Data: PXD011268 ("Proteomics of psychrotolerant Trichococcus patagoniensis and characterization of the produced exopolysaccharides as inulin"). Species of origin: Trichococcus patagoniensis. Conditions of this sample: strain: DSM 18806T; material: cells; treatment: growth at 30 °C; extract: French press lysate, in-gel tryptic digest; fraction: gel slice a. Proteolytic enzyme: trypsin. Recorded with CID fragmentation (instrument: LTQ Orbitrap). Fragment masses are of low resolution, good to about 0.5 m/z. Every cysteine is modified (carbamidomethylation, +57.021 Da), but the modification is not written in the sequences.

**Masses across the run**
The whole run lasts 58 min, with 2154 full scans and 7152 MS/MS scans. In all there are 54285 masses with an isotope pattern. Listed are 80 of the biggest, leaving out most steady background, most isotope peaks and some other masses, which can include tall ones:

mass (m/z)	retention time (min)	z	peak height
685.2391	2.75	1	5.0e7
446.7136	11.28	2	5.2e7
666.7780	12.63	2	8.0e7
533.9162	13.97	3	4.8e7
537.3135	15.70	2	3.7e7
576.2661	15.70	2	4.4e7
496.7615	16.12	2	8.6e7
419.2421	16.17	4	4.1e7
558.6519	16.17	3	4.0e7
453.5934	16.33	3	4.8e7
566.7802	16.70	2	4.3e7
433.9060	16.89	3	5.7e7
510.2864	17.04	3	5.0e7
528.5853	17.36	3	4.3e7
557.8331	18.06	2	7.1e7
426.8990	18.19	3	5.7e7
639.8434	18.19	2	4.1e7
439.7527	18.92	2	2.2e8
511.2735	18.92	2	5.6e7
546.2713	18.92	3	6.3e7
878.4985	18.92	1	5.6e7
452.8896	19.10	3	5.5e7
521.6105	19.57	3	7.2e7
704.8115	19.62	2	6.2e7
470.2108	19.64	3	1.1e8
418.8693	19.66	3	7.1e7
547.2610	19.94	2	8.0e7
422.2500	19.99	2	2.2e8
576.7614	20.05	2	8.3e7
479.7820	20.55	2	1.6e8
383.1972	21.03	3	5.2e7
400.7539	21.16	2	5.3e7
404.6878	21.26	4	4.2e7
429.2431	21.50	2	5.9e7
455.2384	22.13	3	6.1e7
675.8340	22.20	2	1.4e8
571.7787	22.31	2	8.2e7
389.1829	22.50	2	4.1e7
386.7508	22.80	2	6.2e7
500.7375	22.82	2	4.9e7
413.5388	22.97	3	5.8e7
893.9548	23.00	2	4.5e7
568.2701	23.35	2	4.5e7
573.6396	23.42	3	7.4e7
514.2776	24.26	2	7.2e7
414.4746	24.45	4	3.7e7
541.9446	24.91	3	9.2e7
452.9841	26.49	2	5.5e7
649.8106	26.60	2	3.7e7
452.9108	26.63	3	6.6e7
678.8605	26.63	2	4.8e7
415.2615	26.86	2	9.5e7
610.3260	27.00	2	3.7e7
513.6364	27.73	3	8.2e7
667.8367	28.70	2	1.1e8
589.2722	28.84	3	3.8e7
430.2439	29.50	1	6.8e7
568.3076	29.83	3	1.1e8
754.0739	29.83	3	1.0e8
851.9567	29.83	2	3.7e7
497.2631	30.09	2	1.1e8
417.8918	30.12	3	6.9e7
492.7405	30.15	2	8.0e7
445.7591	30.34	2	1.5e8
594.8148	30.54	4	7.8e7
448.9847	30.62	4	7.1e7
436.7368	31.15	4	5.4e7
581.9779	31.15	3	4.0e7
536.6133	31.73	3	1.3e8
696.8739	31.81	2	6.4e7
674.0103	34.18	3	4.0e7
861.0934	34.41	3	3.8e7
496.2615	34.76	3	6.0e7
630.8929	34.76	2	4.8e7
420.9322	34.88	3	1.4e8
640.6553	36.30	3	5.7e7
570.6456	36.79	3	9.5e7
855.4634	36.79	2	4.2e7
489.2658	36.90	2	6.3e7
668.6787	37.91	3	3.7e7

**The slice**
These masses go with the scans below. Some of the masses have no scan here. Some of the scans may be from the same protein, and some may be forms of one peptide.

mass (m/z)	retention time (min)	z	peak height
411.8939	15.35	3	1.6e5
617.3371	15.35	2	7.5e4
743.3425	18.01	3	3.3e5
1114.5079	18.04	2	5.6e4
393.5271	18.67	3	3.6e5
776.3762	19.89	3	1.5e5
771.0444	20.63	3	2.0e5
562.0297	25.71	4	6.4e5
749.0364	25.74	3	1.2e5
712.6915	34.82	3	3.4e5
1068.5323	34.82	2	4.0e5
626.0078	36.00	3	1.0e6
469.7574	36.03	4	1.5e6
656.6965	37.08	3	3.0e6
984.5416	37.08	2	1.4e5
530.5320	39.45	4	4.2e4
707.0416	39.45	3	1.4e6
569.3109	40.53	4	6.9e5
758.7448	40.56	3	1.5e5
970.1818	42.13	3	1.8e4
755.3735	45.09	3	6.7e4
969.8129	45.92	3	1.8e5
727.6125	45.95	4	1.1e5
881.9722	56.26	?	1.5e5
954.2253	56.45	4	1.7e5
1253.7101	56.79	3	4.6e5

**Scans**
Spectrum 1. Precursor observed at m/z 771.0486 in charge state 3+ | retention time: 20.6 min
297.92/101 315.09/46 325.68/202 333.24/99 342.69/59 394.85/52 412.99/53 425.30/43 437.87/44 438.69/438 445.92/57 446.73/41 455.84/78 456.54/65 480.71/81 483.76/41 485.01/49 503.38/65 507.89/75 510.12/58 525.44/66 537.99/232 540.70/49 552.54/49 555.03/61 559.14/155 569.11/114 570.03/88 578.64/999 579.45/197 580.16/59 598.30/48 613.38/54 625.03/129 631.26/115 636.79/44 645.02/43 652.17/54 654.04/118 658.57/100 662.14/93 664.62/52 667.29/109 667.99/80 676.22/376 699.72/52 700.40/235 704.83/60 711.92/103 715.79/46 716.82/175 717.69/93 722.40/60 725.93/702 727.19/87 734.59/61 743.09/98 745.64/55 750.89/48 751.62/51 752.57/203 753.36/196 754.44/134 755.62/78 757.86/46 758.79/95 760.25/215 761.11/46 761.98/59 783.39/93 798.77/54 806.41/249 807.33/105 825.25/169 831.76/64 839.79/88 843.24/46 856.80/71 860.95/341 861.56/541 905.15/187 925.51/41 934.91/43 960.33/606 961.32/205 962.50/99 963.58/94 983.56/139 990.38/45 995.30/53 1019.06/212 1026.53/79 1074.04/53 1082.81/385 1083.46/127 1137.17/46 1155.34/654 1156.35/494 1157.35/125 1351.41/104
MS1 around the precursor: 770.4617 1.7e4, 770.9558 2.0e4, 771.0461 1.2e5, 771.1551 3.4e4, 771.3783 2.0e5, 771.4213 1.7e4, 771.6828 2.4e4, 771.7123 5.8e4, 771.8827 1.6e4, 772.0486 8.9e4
Assignments: y8(2+) 480.71 | b11-H2O(2+) 569.11 | y10(2+) or b11(2+) 578.64 | y5 631.26 | y12(2+) 664.62 | b13-H2O(2+) 667.29 | b13(2+) 676.22 | b6 700.40 | b14-H2O(2+) 716.82 | y13(2+) 722.40 | b14(2+) 725.93 | y14(2+) 757.86 | y6 760.25 | y6 13C 761.11 | y15(2+) 806.41 | y7-H2O 843.24 | y16(2+) 856.80 | y7 861.56 | b17(2+) or y17(2+) 905.15 | y8 960.33 | y8 13C 961.32 | b19(2+) 1019.06 | y19(2+) 1026.53 | b20(2+) 1082.81 | b11 1155.34 | b13 1351.41
ID: MKQNPTPADGDPVVTEQDIQK (0.99)
Source protein: ATP-dependent Clp protease ATP-binding subunit ClpE (C8U37_10190, A0A2T5IR01)

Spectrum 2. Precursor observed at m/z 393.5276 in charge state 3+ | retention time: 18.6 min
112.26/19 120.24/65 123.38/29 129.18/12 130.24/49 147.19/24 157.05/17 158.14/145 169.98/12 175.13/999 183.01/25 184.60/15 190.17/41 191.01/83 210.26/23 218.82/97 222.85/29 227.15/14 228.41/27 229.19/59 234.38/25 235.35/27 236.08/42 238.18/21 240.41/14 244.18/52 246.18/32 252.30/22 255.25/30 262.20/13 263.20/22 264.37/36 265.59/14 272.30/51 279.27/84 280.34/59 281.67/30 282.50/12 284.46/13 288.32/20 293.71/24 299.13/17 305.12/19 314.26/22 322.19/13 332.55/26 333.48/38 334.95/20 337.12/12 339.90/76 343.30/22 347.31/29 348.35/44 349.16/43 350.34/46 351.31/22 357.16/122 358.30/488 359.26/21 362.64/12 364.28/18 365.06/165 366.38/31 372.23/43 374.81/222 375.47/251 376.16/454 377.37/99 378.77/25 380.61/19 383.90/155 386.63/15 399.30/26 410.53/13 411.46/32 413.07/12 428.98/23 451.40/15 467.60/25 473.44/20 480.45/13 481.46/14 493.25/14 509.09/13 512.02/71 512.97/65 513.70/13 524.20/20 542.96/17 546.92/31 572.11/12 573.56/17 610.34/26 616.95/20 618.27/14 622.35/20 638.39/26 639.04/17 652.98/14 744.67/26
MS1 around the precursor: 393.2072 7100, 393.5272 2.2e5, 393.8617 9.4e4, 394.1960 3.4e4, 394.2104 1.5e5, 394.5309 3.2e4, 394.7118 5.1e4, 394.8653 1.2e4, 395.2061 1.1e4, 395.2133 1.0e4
Assignments: none
ID: no confident match

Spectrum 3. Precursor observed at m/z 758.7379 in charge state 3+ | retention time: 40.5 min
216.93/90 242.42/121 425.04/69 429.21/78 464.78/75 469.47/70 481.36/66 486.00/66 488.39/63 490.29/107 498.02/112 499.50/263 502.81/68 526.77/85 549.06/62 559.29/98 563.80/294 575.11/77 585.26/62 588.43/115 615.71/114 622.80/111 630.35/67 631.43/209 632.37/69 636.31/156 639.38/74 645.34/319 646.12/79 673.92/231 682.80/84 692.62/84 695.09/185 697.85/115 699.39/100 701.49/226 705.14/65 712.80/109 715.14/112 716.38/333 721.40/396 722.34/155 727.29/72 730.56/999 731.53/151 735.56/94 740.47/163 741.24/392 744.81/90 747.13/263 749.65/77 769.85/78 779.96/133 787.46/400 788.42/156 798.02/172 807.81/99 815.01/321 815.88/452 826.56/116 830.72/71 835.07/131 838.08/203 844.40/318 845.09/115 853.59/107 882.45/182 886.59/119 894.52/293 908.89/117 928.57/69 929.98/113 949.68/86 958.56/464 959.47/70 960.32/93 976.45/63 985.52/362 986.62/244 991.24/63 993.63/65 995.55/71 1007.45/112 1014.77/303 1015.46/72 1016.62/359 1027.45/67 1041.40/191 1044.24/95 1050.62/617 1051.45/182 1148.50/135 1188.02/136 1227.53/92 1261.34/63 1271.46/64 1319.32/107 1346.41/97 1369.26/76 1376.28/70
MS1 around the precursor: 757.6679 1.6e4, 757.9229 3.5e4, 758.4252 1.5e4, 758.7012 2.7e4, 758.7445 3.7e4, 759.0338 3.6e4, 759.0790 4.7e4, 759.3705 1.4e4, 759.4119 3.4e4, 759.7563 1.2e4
Assignments: y8(2+) 464.78 | b12-H2O(2+) 490.29 | b12(2+) 499.50 | b13(2+) 563.80 | y10(2+) 575.11 | y5 588.43 | y11-H2O(2+) 630.35 | b14-H2O(2+) 636.31 | b14(2+) 645.34 | b15(2+) 673.92 | y6 701.49 | b16(2+) 730.56 | b17(2+) 787.46 | b18-H2O(2+) 835.07 | b18(2+) 844.40 | b11 882.45 | b19(2+) 894.52 | y8 928.57 | b20-H2O(2+) 949.68 | b20(2+) 958.56 | y9 985.52 | y9 13C 986.62 | b21(2+) 1014.77 | y20(2+) 1016.62 | b22(2+) 1050.62 | y10 1148.50
ID: GGKGGGKGGLLDEYGINLTQLAR (0.90)
Source protein: ATP-dependent Clp protease ATP-binding subunit ClpE (C8U37_10190, A0A2T5IR01)

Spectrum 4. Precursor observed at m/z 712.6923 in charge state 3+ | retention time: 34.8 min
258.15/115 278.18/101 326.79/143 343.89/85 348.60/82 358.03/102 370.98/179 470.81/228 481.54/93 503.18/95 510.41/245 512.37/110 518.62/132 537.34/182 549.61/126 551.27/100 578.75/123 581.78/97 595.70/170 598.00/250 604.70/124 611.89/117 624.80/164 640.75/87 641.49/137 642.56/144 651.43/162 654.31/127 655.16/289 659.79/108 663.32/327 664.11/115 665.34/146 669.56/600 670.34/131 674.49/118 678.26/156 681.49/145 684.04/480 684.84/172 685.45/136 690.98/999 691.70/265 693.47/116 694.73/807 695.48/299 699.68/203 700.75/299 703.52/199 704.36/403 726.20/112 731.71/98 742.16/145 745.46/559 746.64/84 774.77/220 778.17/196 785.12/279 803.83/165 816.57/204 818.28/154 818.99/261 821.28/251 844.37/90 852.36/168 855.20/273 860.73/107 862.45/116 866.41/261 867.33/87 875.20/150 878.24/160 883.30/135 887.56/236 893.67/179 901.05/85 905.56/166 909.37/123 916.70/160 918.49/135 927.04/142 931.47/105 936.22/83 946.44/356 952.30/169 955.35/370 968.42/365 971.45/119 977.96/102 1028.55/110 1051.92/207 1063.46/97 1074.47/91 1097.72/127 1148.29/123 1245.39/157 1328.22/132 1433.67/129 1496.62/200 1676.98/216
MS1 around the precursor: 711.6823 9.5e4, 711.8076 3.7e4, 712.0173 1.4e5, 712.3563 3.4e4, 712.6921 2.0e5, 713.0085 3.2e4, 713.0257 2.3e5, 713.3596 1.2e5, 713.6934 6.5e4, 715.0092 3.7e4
Assignments: b4 370.98 | b15(2+) 745.46 | b8 785.12 | b17(2+) 866.41 | y16(2+) 883.30 | y17(2+) 927.04 | y18-H2O(2+) 946.44 | b10 or y18(2+) 955.35 | b14 1433.67
ID: LIGSPPGYIGYDEAGQLTER (0.90)
Source protein: ATP-dependent Clp protease ATP-binding subunit ClpE (C8U37_10190, A0A2T5IR01)

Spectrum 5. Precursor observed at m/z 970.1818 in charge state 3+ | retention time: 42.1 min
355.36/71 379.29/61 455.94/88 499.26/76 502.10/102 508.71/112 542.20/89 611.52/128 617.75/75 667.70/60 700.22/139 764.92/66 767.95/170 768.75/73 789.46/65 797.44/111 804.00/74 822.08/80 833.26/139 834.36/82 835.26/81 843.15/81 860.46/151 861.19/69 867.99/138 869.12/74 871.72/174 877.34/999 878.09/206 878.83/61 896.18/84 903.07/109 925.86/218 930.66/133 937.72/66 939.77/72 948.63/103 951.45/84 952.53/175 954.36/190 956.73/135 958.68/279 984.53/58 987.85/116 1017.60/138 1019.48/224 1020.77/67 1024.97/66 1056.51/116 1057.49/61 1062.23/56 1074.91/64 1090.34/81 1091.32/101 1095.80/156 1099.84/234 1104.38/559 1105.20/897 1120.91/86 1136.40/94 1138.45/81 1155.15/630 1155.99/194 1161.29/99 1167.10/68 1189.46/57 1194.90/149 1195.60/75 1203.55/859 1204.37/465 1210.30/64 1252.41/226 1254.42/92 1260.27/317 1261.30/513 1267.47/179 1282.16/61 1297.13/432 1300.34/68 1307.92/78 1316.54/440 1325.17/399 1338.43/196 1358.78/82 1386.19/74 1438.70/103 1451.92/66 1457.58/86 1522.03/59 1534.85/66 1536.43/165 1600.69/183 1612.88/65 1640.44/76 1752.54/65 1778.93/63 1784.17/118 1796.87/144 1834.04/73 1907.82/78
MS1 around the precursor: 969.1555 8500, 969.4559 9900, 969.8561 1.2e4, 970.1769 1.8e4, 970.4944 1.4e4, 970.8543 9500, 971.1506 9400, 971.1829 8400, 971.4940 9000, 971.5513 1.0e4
Relative to scan 1, this peptide measures about 597.40 Da heavier. Shared peaks include scan 1's b19(2+). Moved by the same mass, divided by the ion's charge: scan 1's y13(2+) to 1020.77 (y18(2+) here), y14(2+) to 1056.51 (y19(2+) here), y16(2+) to 1155.15 (y21(2+) here).
Assignments: b15-H2O(2+) 767.95 | y7 871.72 | y15(2+) 877.34 | y16-H2O(2+) 925.86 | b9 984.53 | b19(2+) 1019.48 | y18(2+) 1020.77 | y19(2+) 1056.51 | y20-H2O(2+) 1095.80 | y9 1099.84 | y20(2+) 1104.38 | y21(2+) 1155.15 | y22(2+) 1203.55 | b24-H2O(2+) or y24-H2O(2+) 1316.54 | y24(2+) or b24(2+) 1325.17 | b14 1451.92 | b15-H2O 1534.85
ID: MKQN[+0.9840]PTPADGDPVVTEQDIQKIIEIK (0.55) / MKQNPTPADGDPVVTEQ[+0.9840]DIQKIIEIK (0.25) / MKQNPTPADGDPVVTEQDIQKIIEIK selected as M+1 (0.05)
Source protein: ATP-dependent Clp protease ATP-binding subunit ClpE (C8U37_10190, A0A2T5IR01)

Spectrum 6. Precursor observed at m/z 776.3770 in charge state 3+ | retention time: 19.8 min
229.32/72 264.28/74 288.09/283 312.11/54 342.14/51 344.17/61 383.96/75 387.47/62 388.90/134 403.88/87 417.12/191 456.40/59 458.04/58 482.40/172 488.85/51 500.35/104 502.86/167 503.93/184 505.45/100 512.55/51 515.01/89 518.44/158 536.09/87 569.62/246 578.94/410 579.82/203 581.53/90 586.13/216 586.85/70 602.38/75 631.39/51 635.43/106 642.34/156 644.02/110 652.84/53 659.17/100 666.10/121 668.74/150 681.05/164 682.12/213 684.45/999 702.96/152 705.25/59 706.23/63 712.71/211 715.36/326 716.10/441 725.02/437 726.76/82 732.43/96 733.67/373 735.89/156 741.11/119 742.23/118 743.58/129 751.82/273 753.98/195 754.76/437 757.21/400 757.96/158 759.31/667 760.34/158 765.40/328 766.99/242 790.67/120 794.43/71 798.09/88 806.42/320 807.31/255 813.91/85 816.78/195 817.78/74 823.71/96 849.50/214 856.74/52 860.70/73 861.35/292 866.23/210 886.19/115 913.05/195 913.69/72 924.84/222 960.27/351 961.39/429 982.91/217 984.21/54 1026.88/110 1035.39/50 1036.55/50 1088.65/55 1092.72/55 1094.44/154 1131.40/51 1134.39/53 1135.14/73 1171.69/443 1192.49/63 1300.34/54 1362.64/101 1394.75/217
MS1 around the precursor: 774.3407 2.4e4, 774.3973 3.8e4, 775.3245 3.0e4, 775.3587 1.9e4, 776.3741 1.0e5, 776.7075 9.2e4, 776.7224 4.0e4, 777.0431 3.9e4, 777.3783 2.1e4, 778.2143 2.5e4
Compared with scan 1, this peptide measures about 15.99 Da heavier. Shared peaks include that scan's y5, y7, y8, y14(2+), y15(2+) and y16(2+). Shifted by that mass, divided by the ion's charge: that scan's b6 to 716.10, b13(2+) to 684.45, b14(2+) to 733.67.
Assignments: b3 403.88 | b9(2+) 500.35 | y10(2+) 578.94 | b11(2+) 586.13 | y5 631.39 | b13(2+) 684.45 | b6 716.10 | b14-H2O(2+) 725.02 | b14(2+) 733.67 | y14(2+) 757.96 | y15(2+) 806.42 | y16(2+) 856.74 | y7 861.35 | b8-H2O 866.23 | b17(2+) 913.05 | y8 960.27 | b18-H2O(2+) 961.39 | b19(2+) or y19(2+) 1026.88
ID: M[+15.9949]KQNPTPADGDPVVTEQDIQK (0.99)
Source protein: ATP-dependent Clp protease ATP-binding subunit ClpE (C8U37_10190, A0A2T5IR01)

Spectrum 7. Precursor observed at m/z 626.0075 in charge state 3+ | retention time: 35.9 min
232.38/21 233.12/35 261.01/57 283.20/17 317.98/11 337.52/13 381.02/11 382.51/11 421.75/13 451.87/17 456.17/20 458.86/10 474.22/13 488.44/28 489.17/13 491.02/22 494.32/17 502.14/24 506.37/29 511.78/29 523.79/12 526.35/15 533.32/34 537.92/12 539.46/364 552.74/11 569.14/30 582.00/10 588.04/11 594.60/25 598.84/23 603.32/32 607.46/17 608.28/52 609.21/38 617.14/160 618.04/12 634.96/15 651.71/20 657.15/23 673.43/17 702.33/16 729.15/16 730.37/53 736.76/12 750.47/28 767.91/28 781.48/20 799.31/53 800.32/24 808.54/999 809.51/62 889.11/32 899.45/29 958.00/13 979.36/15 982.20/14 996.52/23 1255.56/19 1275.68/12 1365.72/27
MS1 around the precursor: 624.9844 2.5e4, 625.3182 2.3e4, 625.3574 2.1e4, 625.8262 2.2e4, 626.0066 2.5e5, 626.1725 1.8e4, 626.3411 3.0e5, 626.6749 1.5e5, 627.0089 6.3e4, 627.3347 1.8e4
Assignments: a2 233.12 | y5-H2O 488.44 | y5 506.37 | y15(3+) 539.46 | y6-H2O 617.14 | y6-H2O 13C 618.04 | y7 750.47 | y15(2+) 808.54 | b9-NH3 996.52
ID: FLPDKAIDLLDESGSKK (0.99)
Source protein: ATP-dependent Clp protease ATP-binding subunit ClpE (C8U37_10190, A0A2T5IR01)

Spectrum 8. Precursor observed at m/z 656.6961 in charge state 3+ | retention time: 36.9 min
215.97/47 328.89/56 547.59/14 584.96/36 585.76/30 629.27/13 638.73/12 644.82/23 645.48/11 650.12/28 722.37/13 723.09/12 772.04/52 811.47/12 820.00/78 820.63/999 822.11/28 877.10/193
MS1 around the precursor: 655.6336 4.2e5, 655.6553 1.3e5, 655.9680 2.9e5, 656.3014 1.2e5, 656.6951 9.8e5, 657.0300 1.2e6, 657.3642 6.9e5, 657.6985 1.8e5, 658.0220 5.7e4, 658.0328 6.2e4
Assignments: b2 215.97 | b3 328.89 | y15(3+) 584.96 | y13(2+) 772.04 | y14(2+) 820.63 | y15(2+) 877.10
ID: TNIPVGELLEKEQTQLR (0.90)
Source protein: ATP-dependent Clp protease ATP-binding subunit ClpE (C8U37_10190, A0A2T5IR01)

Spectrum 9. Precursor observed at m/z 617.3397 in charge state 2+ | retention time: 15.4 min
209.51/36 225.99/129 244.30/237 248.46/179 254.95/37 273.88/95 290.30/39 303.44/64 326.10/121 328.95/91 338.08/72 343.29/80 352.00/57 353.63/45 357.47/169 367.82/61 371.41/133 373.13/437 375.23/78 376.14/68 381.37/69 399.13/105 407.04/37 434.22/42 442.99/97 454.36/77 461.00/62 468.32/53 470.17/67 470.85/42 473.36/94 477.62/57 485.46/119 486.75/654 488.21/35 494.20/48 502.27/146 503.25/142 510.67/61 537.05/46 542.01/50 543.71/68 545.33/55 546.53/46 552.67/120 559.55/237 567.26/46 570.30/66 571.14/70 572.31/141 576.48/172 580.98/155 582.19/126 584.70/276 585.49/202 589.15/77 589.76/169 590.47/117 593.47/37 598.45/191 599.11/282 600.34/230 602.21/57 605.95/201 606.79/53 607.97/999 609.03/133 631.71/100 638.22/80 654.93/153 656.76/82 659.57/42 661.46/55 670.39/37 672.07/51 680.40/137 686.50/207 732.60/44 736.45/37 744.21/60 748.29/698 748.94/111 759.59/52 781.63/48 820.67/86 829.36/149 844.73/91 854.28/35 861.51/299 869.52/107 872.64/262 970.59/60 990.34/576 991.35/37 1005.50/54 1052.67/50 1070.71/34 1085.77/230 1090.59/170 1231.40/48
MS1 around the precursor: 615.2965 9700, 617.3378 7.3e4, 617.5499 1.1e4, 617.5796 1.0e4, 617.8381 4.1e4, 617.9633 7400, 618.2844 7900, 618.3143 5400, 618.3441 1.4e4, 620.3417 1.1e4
Assignments: b2-H2O 225.99 | b2 244.30 | b3 373.13 | b4-H2O 468.32 | y9-H2O(2+) 486.75 | parent-H2O(2+) 607.97 | y6 661.46 | y7 748.29 | y8 861.51 | b8 872.64 | y9 990.34 | y9 13C 991.35
ID: DKEISVTVSQK (0.99)
Source protein: ATP-dependent Clp protease ATP-binding subunit ClpE (C8U37_10190, A0A2T5IR01)

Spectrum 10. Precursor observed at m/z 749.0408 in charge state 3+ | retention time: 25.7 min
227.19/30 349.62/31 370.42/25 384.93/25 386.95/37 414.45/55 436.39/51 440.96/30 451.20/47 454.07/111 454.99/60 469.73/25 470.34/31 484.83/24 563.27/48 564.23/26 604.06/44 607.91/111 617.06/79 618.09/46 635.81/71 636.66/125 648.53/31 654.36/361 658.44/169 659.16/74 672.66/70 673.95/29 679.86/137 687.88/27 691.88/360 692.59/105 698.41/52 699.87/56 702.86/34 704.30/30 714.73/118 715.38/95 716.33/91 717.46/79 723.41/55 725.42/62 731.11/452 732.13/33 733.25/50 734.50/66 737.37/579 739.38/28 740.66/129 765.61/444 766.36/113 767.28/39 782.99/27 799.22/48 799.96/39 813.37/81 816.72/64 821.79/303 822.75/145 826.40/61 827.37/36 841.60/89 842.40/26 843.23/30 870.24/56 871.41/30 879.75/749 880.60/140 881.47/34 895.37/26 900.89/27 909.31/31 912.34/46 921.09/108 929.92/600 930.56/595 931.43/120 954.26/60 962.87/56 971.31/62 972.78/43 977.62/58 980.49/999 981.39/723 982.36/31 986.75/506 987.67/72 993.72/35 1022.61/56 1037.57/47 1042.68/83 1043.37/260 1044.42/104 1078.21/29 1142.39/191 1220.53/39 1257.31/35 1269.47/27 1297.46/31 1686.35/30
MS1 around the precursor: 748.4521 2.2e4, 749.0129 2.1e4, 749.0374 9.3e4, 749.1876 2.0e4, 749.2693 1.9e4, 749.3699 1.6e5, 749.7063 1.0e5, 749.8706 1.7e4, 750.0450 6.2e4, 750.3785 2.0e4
Assignments: y11(2+) 607.91 | y18(3+) 654.36 | y12(2+) 658.44 | y19(3+) 691.88 | y13(2+) 714.73 | y14(2+) 765.61 | y15-NH3(2+) or y15-H2O(2+) 813.37 | y15(2+) 821.79 | y7 826.40 | y7 13C 827.37 | y16(2+) 879.75 | y17-H2O(2+) 921.09 | y17(2+) 929.92 | y18(2+) 980.49 | b19(2+) 986.75 | y9 1042.68
ID: GDITTDLTITGDTDKHGTEVR (0.99)
Source protein: DNA gyrase subunit B (gyrB, A0A2T5IIJ3)

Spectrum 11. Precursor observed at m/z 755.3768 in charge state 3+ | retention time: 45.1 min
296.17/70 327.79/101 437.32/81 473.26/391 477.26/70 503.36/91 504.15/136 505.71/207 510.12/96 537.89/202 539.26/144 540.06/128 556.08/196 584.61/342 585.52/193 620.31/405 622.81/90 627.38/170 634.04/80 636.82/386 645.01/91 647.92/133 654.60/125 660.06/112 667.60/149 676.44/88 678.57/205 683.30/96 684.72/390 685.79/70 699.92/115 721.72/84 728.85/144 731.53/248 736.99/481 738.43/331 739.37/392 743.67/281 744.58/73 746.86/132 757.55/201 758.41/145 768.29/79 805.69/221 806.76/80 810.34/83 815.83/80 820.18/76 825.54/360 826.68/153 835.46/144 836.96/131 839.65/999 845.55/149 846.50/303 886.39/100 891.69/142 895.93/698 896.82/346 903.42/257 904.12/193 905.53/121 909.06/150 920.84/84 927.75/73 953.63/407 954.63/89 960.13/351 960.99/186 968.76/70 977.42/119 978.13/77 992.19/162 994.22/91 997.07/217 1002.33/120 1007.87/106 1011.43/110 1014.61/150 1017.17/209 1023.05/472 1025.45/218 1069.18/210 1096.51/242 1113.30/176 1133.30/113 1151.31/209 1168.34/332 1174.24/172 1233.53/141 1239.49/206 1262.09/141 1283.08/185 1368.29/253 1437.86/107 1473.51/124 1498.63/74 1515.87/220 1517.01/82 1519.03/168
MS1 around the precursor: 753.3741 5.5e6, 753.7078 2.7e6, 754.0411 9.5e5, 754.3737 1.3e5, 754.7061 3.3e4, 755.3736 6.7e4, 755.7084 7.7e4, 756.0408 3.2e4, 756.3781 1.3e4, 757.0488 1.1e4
Assignments: y4 473.26 | b10(2+) 584.61 | b11(2+) 620.31 | b12(2+) 684.72 | b14(2+) 839.65 | y16-H2O(2+) or b16(2+) 953.63 | y8 1025.45 | y9 1096.51 | b10 1168.34 | b11 1239.49 | b13-NH3 1498.63 | b13 1515.87 | b13 13C 1517.01
ID: VIQDQIEDQVAEFYLDNPK (0.90)
Source protein: ATP-dependent Clp protease ATP-binding subunit ClpE (C8U37_10190, A0A2T5IR01)

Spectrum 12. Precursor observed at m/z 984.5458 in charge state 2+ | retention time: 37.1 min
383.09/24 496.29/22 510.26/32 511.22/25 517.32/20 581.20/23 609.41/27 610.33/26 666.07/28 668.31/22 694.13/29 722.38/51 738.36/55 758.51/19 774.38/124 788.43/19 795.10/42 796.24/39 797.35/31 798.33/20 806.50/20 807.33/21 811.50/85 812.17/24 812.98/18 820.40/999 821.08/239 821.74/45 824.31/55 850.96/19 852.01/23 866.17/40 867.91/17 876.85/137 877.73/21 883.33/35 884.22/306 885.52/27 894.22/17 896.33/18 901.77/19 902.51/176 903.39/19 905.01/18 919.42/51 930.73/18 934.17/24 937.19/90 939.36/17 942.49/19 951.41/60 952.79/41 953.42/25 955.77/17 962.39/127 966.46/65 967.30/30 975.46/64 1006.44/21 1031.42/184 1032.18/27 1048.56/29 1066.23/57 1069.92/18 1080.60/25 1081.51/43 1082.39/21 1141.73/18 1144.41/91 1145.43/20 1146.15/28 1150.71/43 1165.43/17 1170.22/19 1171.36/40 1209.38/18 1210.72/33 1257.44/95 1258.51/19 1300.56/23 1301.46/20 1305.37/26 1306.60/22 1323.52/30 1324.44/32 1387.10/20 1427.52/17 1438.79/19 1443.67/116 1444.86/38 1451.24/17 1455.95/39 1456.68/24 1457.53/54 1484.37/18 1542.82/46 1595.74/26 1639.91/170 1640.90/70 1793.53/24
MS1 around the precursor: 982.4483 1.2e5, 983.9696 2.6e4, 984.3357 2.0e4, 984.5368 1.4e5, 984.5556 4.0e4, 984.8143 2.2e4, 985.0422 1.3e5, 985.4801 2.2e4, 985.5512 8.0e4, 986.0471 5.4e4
Assignments: b7-NH3 694.13 | y12(2+) 722.38 | y6 774.38 | b8-NH3 807.33 | y14-H2O(2+) 811.50 | y14(2+) 820.40 | b8 824.31 | y15(2+) 876.85 | y7-H2O 884.22 | y7 902.51 | y7 13C 903.39 | b9-H2O 919.42 | b9 937.19 | parent-H2O(2+) 975.46 | y8 1031.42 | b10-H2O 1048.56 | y9 1144.41 | y9 13C 1145.43 | y10 1257.44 | y10 13C 1258.51 | b12 1323.52 | y12 1443.67 | y12 13C 1444.86 | y13 1542.82 | y14 1639.91 | y14 13C 1640.90
ID: TNIPVGELLEKEQTQLR (0.99)
Source protein: ATP-dependent Clp protease ATP-binding subunit ClpE (C8U37_10190, A0A2T5IR01)

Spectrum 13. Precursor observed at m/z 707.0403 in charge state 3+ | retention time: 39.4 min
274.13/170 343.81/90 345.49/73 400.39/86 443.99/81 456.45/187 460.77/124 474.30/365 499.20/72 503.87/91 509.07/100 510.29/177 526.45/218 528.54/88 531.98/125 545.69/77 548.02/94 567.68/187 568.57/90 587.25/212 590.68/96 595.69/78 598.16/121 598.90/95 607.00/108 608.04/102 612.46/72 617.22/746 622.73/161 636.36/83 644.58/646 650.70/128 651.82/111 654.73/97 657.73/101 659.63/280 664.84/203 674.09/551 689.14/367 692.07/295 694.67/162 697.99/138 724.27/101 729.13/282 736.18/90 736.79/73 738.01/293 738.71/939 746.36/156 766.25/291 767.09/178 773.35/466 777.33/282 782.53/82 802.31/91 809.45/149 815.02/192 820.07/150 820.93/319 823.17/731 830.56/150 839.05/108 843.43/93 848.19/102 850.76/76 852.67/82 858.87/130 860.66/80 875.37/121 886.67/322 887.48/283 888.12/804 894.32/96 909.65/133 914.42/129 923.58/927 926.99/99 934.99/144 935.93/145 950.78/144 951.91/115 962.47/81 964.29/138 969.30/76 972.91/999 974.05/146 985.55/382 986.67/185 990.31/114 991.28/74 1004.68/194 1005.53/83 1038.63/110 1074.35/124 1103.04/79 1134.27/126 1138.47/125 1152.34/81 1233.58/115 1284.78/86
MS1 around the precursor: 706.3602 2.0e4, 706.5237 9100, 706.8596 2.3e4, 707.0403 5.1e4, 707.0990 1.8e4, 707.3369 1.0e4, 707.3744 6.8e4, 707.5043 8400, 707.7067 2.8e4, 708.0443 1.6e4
Assignments: y2 274.13 | y4 474.30 | b9(2+) 503.87 | y5 587.25 | b11(2+) 617.22 | y6 644.58 | b12(2+) 674.09 | b13(2+) 738.71 | y7 773.35 | b15(2+) 823.17 | b8-H2O 875.37 | y8 886.67 | b16(2+) 888.12 | b17(2+) 923.58 | b18(2+) 972.91 | y9 985.55 | y9 13C 986.67 | b11 1233.58
ID: AKEYDASQIQVLEGLEAVR (0.99)
Source protein: DNA gyrase subunit B (gyrB, A0A2T5IIJ3)

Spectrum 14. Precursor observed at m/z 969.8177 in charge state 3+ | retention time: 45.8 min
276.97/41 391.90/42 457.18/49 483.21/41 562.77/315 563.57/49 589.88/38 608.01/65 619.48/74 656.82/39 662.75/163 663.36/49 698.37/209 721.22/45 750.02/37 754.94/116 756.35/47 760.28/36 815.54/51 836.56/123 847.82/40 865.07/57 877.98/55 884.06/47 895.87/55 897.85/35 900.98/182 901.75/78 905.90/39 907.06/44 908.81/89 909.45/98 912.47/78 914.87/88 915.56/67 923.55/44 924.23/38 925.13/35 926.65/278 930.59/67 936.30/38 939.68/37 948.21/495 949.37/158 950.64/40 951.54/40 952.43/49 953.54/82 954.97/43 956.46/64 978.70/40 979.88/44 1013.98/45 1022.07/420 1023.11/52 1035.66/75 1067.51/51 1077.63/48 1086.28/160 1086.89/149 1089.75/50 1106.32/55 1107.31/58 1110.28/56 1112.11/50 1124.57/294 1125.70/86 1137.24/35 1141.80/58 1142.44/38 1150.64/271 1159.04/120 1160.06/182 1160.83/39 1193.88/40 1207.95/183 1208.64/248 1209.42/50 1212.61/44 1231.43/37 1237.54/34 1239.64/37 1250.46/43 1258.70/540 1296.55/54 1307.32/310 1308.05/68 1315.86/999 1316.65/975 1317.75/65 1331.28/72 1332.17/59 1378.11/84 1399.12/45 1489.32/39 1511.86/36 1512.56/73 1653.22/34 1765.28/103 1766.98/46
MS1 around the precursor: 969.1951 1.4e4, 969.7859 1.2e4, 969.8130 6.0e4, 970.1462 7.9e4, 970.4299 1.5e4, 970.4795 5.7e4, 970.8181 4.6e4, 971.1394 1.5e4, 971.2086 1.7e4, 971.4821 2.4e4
Assignments: y10(2+) 562.77 | y12(2+) 662.75 | y13(2+) 698.37 | y14(2+) 754.94 | y15(2+) 836.56 | y16(2+) 900.98 | y8 912.47 | y18(2+) 1022.07 | y19(2+) 1086.28 | y10 1124.57 | y10 13C 1125.70 | y20(2+) 1150.64 | y21(2+) 1207.95 | y22(2+) 1258.70 | y23-H2O(2+) 1307.32 | y23(2+) 1315.86 | b12 1512.56
ID: YLDTDQELEEYLASIPDSPKPSIQR (0.99)
Source protein: DNA gyrase subunit B (gyrB, A0A2T5IIJ3)

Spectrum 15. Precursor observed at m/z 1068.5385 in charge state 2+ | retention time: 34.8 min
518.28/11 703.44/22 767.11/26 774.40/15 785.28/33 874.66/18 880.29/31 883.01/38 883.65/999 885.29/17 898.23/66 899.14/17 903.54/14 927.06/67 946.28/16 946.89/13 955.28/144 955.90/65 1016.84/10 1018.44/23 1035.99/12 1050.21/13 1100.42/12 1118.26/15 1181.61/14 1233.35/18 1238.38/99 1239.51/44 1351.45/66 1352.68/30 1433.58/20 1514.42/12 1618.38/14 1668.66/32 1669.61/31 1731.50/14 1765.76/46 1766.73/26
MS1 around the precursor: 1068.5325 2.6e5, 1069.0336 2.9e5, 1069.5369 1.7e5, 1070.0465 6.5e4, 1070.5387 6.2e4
The same neutral mass as scan 4, at another charge and at about the same time. Recurring here: that scan's b8, b14, y16(2+) and y17(2+).
Assignments: y6 703.44 | b8-H2O 767.11 | b8 785.28 | b9-H2O 880.29 | y16(2+) 883.65 | b9 898.23 | b9 13C 899.14 | y17(2+) 927.06 | b10 or y18(2+) 955.28 | y9 1018.44 | b11-H2O 1100.42 | y11 1238.38 | y11 13C 1239.51 | y12 1351.45 | b14 1433.58 | y15 1668.66 | y15 13C 1669.61 | y16 1765.76 | y16 13C 1766.73
ID: LIGSPPGYIGYDEAGQLTER (0.99)
Source protein: ATP-dependent Clp protease ATP-binding subunit ClpE (C8U37_10190, A0A2T5IR01)

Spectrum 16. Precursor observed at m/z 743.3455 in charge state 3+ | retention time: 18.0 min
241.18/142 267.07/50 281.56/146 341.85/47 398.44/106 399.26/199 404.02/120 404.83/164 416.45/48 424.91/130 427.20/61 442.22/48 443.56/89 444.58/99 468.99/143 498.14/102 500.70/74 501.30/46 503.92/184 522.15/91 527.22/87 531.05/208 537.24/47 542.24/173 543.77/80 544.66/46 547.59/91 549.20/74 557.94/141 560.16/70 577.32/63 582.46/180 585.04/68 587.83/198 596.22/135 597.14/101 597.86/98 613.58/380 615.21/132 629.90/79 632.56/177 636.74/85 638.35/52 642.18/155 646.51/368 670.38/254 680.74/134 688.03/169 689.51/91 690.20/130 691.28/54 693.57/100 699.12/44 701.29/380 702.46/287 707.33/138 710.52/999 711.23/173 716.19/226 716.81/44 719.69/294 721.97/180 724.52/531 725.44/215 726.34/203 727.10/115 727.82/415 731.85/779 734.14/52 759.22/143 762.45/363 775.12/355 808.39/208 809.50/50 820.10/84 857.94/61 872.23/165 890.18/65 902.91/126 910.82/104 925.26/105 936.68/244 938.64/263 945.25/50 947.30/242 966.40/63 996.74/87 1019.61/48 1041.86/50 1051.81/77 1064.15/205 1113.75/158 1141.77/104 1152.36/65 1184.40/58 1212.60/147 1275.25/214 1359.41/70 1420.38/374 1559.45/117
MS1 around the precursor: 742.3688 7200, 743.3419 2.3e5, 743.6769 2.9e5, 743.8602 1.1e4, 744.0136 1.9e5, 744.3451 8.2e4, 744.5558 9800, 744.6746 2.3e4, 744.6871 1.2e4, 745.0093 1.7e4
Assignments: b3 404.02 | y8(2+) 404.83 | y9(2+) 468.99 | y6-H2O 596.22 | b10(2+) 646.51 | b11(2+) 710.52 | y7 711.23 | y13(2+) 727.82 | b12(2+) 759.22 | b6 775.12 | y8 808.39 | y8 13C 809.50 | b16-H2O(2+) 947.30 | b11 1420.38
ID: M[+15.9949]QQNQEQNFQQPPAPEAAR (0.99)
Source protein: ATP-dependent Clp protease ATP-binding subunit ClpE (C8U37_10190, A0A2T5IR01)

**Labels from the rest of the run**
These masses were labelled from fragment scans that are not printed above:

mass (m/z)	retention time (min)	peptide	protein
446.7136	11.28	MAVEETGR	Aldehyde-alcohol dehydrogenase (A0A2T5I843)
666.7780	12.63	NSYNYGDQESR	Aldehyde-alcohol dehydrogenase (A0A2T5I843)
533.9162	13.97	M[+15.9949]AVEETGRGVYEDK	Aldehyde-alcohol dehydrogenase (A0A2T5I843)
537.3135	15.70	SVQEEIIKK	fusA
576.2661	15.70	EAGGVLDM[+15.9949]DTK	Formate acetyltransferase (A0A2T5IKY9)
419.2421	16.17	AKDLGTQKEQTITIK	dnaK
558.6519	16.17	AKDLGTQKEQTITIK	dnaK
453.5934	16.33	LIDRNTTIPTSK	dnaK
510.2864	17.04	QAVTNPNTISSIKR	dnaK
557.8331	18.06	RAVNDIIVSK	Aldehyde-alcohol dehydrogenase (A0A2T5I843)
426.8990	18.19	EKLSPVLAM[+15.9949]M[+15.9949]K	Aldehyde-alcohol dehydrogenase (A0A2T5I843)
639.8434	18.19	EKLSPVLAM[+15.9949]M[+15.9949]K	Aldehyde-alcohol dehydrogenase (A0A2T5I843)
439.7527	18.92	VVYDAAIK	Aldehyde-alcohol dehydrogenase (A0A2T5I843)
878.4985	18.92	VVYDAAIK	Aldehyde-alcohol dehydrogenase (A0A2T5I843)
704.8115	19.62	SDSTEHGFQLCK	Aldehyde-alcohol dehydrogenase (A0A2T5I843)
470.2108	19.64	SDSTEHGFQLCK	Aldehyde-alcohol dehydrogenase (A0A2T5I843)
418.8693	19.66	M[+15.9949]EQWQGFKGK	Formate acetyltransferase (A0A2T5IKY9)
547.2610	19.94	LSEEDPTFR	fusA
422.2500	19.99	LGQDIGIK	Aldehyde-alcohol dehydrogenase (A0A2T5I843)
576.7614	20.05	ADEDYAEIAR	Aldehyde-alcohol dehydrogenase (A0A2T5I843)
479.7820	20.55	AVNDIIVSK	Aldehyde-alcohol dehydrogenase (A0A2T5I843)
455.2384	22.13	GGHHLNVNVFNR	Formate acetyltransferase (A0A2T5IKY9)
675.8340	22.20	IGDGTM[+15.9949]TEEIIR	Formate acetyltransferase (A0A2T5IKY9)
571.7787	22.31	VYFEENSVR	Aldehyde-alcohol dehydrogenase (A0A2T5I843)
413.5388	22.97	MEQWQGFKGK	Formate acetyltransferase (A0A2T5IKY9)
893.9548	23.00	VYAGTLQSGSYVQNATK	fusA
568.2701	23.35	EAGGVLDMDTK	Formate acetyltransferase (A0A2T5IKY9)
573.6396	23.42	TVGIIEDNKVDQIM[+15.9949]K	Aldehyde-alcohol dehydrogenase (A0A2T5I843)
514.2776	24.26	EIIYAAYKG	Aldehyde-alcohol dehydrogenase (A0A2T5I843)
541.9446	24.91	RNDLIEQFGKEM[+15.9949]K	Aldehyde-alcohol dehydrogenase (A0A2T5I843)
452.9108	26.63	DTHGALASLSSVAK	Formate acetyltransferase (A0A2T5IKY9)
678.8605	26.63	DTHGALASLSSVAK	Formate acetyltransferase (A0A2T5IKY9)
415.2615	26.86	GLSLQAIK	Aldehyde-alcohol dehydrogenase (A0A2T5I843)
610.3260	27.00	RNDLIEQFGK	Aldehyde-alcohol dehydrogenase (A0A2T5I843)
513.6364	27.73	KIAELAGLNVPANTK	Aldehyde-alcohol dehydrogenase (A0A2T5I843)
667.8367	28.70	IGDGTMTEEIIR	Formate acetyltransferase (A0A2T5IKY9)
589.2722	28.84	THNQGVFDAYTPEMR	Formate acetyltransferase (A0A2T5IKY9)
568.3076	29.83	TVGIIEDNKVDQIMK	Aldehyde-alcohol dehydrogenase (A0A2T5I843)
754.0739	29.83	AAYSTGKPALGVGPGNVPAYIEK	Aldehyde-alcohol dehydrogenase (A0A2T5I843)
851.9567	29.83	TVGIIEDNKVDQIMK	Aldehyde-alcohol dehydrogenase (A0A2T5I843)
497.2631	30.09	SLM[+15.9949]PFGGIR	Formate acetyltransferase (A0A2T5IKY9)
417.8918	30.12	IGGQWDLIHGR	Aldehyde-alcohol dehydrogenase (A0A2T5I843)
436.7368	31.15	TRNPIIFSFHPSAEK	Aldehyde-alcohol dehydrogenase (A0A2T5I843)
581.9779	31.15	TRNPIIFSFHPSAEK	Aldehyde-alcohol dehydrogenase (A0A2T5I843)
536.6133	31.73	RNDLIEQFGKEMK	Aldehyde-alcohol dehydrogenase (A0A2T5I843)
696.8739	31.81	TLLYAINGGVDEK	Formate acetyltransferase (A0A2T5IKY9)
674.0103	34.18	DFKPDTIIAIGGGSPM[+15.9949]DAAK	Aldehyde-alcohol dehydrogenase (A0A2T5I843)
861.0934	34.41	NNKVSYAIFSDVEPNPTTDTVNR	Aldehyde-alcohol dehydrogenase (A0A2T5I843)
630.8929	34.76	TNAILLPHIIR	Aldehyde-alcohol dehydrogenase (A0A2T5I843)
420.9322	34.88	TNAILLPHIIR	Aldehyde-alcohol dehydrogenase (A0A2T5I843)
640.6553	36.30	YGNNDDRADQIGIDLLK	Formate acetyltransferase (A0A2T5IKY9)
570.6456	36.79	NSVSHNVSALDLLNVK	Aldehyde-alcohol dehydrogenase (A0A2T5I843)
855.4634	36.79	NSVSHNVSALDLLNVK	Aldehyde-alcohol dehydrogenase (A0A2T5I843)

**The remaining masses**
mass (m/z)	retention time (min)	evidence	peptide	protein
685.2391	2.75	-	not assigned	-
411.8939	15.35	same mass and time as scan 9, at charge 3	DKEISVTVSQK	ATP-dependent Clp protease ATP-binding subunit ClpE (A0A2T5IR01)
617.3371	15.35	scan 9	DKEISVTVSQK	ATP-dependent Clp protease ATP-binding subunit ClpE (A0A2T5IR01)
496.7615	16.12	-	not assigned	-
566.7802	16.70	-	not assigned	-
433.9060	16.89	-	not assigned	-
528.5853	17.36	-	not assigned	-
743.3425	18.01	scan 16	M[+15.9949]QQNQEQNFQQPPAPEAAR	ATP-dependent Clp protease ATP-binding subunit ClpE (A0A2T5IR01)
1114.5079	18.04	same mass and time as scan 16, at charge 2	M[+15.9949]QQNQEQNFQQPPAPEAAR	ATP-dependent Clp protease ATP-binding subunit ClpE (A0A2T5IR01)
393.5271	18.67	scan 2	not assigned	-
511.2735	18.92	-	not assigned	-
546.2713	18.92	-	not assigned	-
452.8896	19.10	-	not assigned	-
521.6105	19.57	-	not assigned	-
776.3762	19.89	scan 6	M[+15.9949]KQNPTPADGDPVVTEQDIQK	ATP-dependent Clp protease ATP-binding subunit ClpE (A0A2T5IR01)
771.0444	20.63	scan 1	MKQNPTPADGDPVVTEQDIQK	ATP-dependent Clp protease ATP-binding subunit ClpE (A0A2T5IR01)
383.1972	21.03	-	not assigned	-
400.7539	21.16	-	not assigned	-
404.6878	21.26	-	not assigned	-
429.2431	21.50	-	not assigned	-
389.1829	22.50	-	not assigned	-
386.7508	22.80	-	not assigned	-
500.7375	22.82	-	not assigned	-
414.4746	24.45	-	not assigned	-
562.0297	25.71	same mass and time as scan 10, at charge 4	GDITTDLTITGDTDKHGTEVR	gyrB
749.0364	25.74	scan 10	GDITTDLTITGDTDKHGTEVR	gyrB
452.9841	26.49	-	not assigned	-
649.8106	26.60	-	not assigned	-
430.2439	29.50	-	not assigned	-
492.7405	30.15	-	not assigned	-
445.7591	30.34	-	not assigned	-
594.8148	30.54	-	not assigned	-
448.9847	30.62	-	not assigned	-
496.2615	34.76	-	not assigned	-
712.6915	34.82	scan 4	LIGSPPGYIGYDEAGQLTER	ATP-dependent Clp protease ATP-binding subunit ClpE (A0A2T5IR01)
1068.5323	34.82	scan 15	LIGSPPGYIGYDEAGQLTER	ATP-dependent Clp protease ATP-binding subunit ClpE (A0A2T5IR01)
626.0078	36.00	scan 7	FLPDKAIDLLDESGSKK	ATP-dependent Clp protease ATP-binding subunit ClpE (A0A2T5IR01)
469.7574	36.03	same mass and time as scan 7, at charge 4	FLPDKAIDLLDESGSKK	ATP-dependent Clp protease ATP-binding subunit ClpE (A0A2T5IR01)
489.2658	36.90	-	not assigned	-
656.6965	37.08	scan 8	TNIPVGELLEKEQTQLR	ATP-dependent Clp protease ATP-binding subunit ClpE (A0A2T5IR01)
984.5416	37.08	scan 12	TNIPVGELLEKEQTQLR	ATP-dependent Clp protease ATP-binding subunit ClpE (A0A2T5IR01)
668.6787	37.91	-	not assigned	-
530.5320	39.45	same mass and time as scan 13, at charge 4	AKEYDASQIQVLEGLEAVR	gyrB
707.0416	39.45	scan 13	AKEYDASQIQVLEGLEAVR	gyrB
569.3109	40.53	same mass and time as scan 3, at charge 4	GGKGGGKGGLLDEYGINLTQLAR	ATP-dependent Clp protease ATP-binding subunit ClpE (A0A2T5IR01)
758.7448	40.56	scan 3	GGKGGGKGGLLDEYGINLTQLAR	ATP-dependent Clp protease ATP-binding subunit ClpE (A0A2T5IR01)
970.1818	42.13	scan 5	MKQN[+0.9840]PTPADGDPVVTEQDIQKIIEIK (uncertain)	ATP-dependent Clp protease ATP-binding subunit ClpE (A0A2T5IR01)
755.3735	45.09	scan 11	VIQDQIEDQVAEFYLDNPK	ATP-dependent Clp protease ATP-binding subunit ClpE (A0A2T5IR01)
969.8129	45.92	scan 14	YLDTDQELEEYLASIPDSPKPSIQR	gyrB
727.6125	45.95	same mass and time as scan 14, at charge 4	YLDTDQELEEYLASIPDSPKPSIQR	gyrB
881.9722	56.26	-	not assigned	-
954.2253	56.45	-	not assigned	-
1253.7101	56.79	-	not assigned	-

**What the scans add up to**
- Scans 1, 3, 4, 5, 6, 7, 8, 9, 11, 12, 15 and 16: 9 peptides of ATP-dependent Clp protease ATP-binding subunit ClpE (C8U37_10190, A0A2T5IR01). These scans cover residues 69-110, 320-336, 384-426, 512-531, 655-665 and 687-705 of its 732 residues.
- Scans 10, 13 and 14: 3 peptides of DNA gyrase subunit B (gyrB, A0A2T5IIJ3). These scans cover residues 12-30, 157-177 and 555-579 of its 645 residues.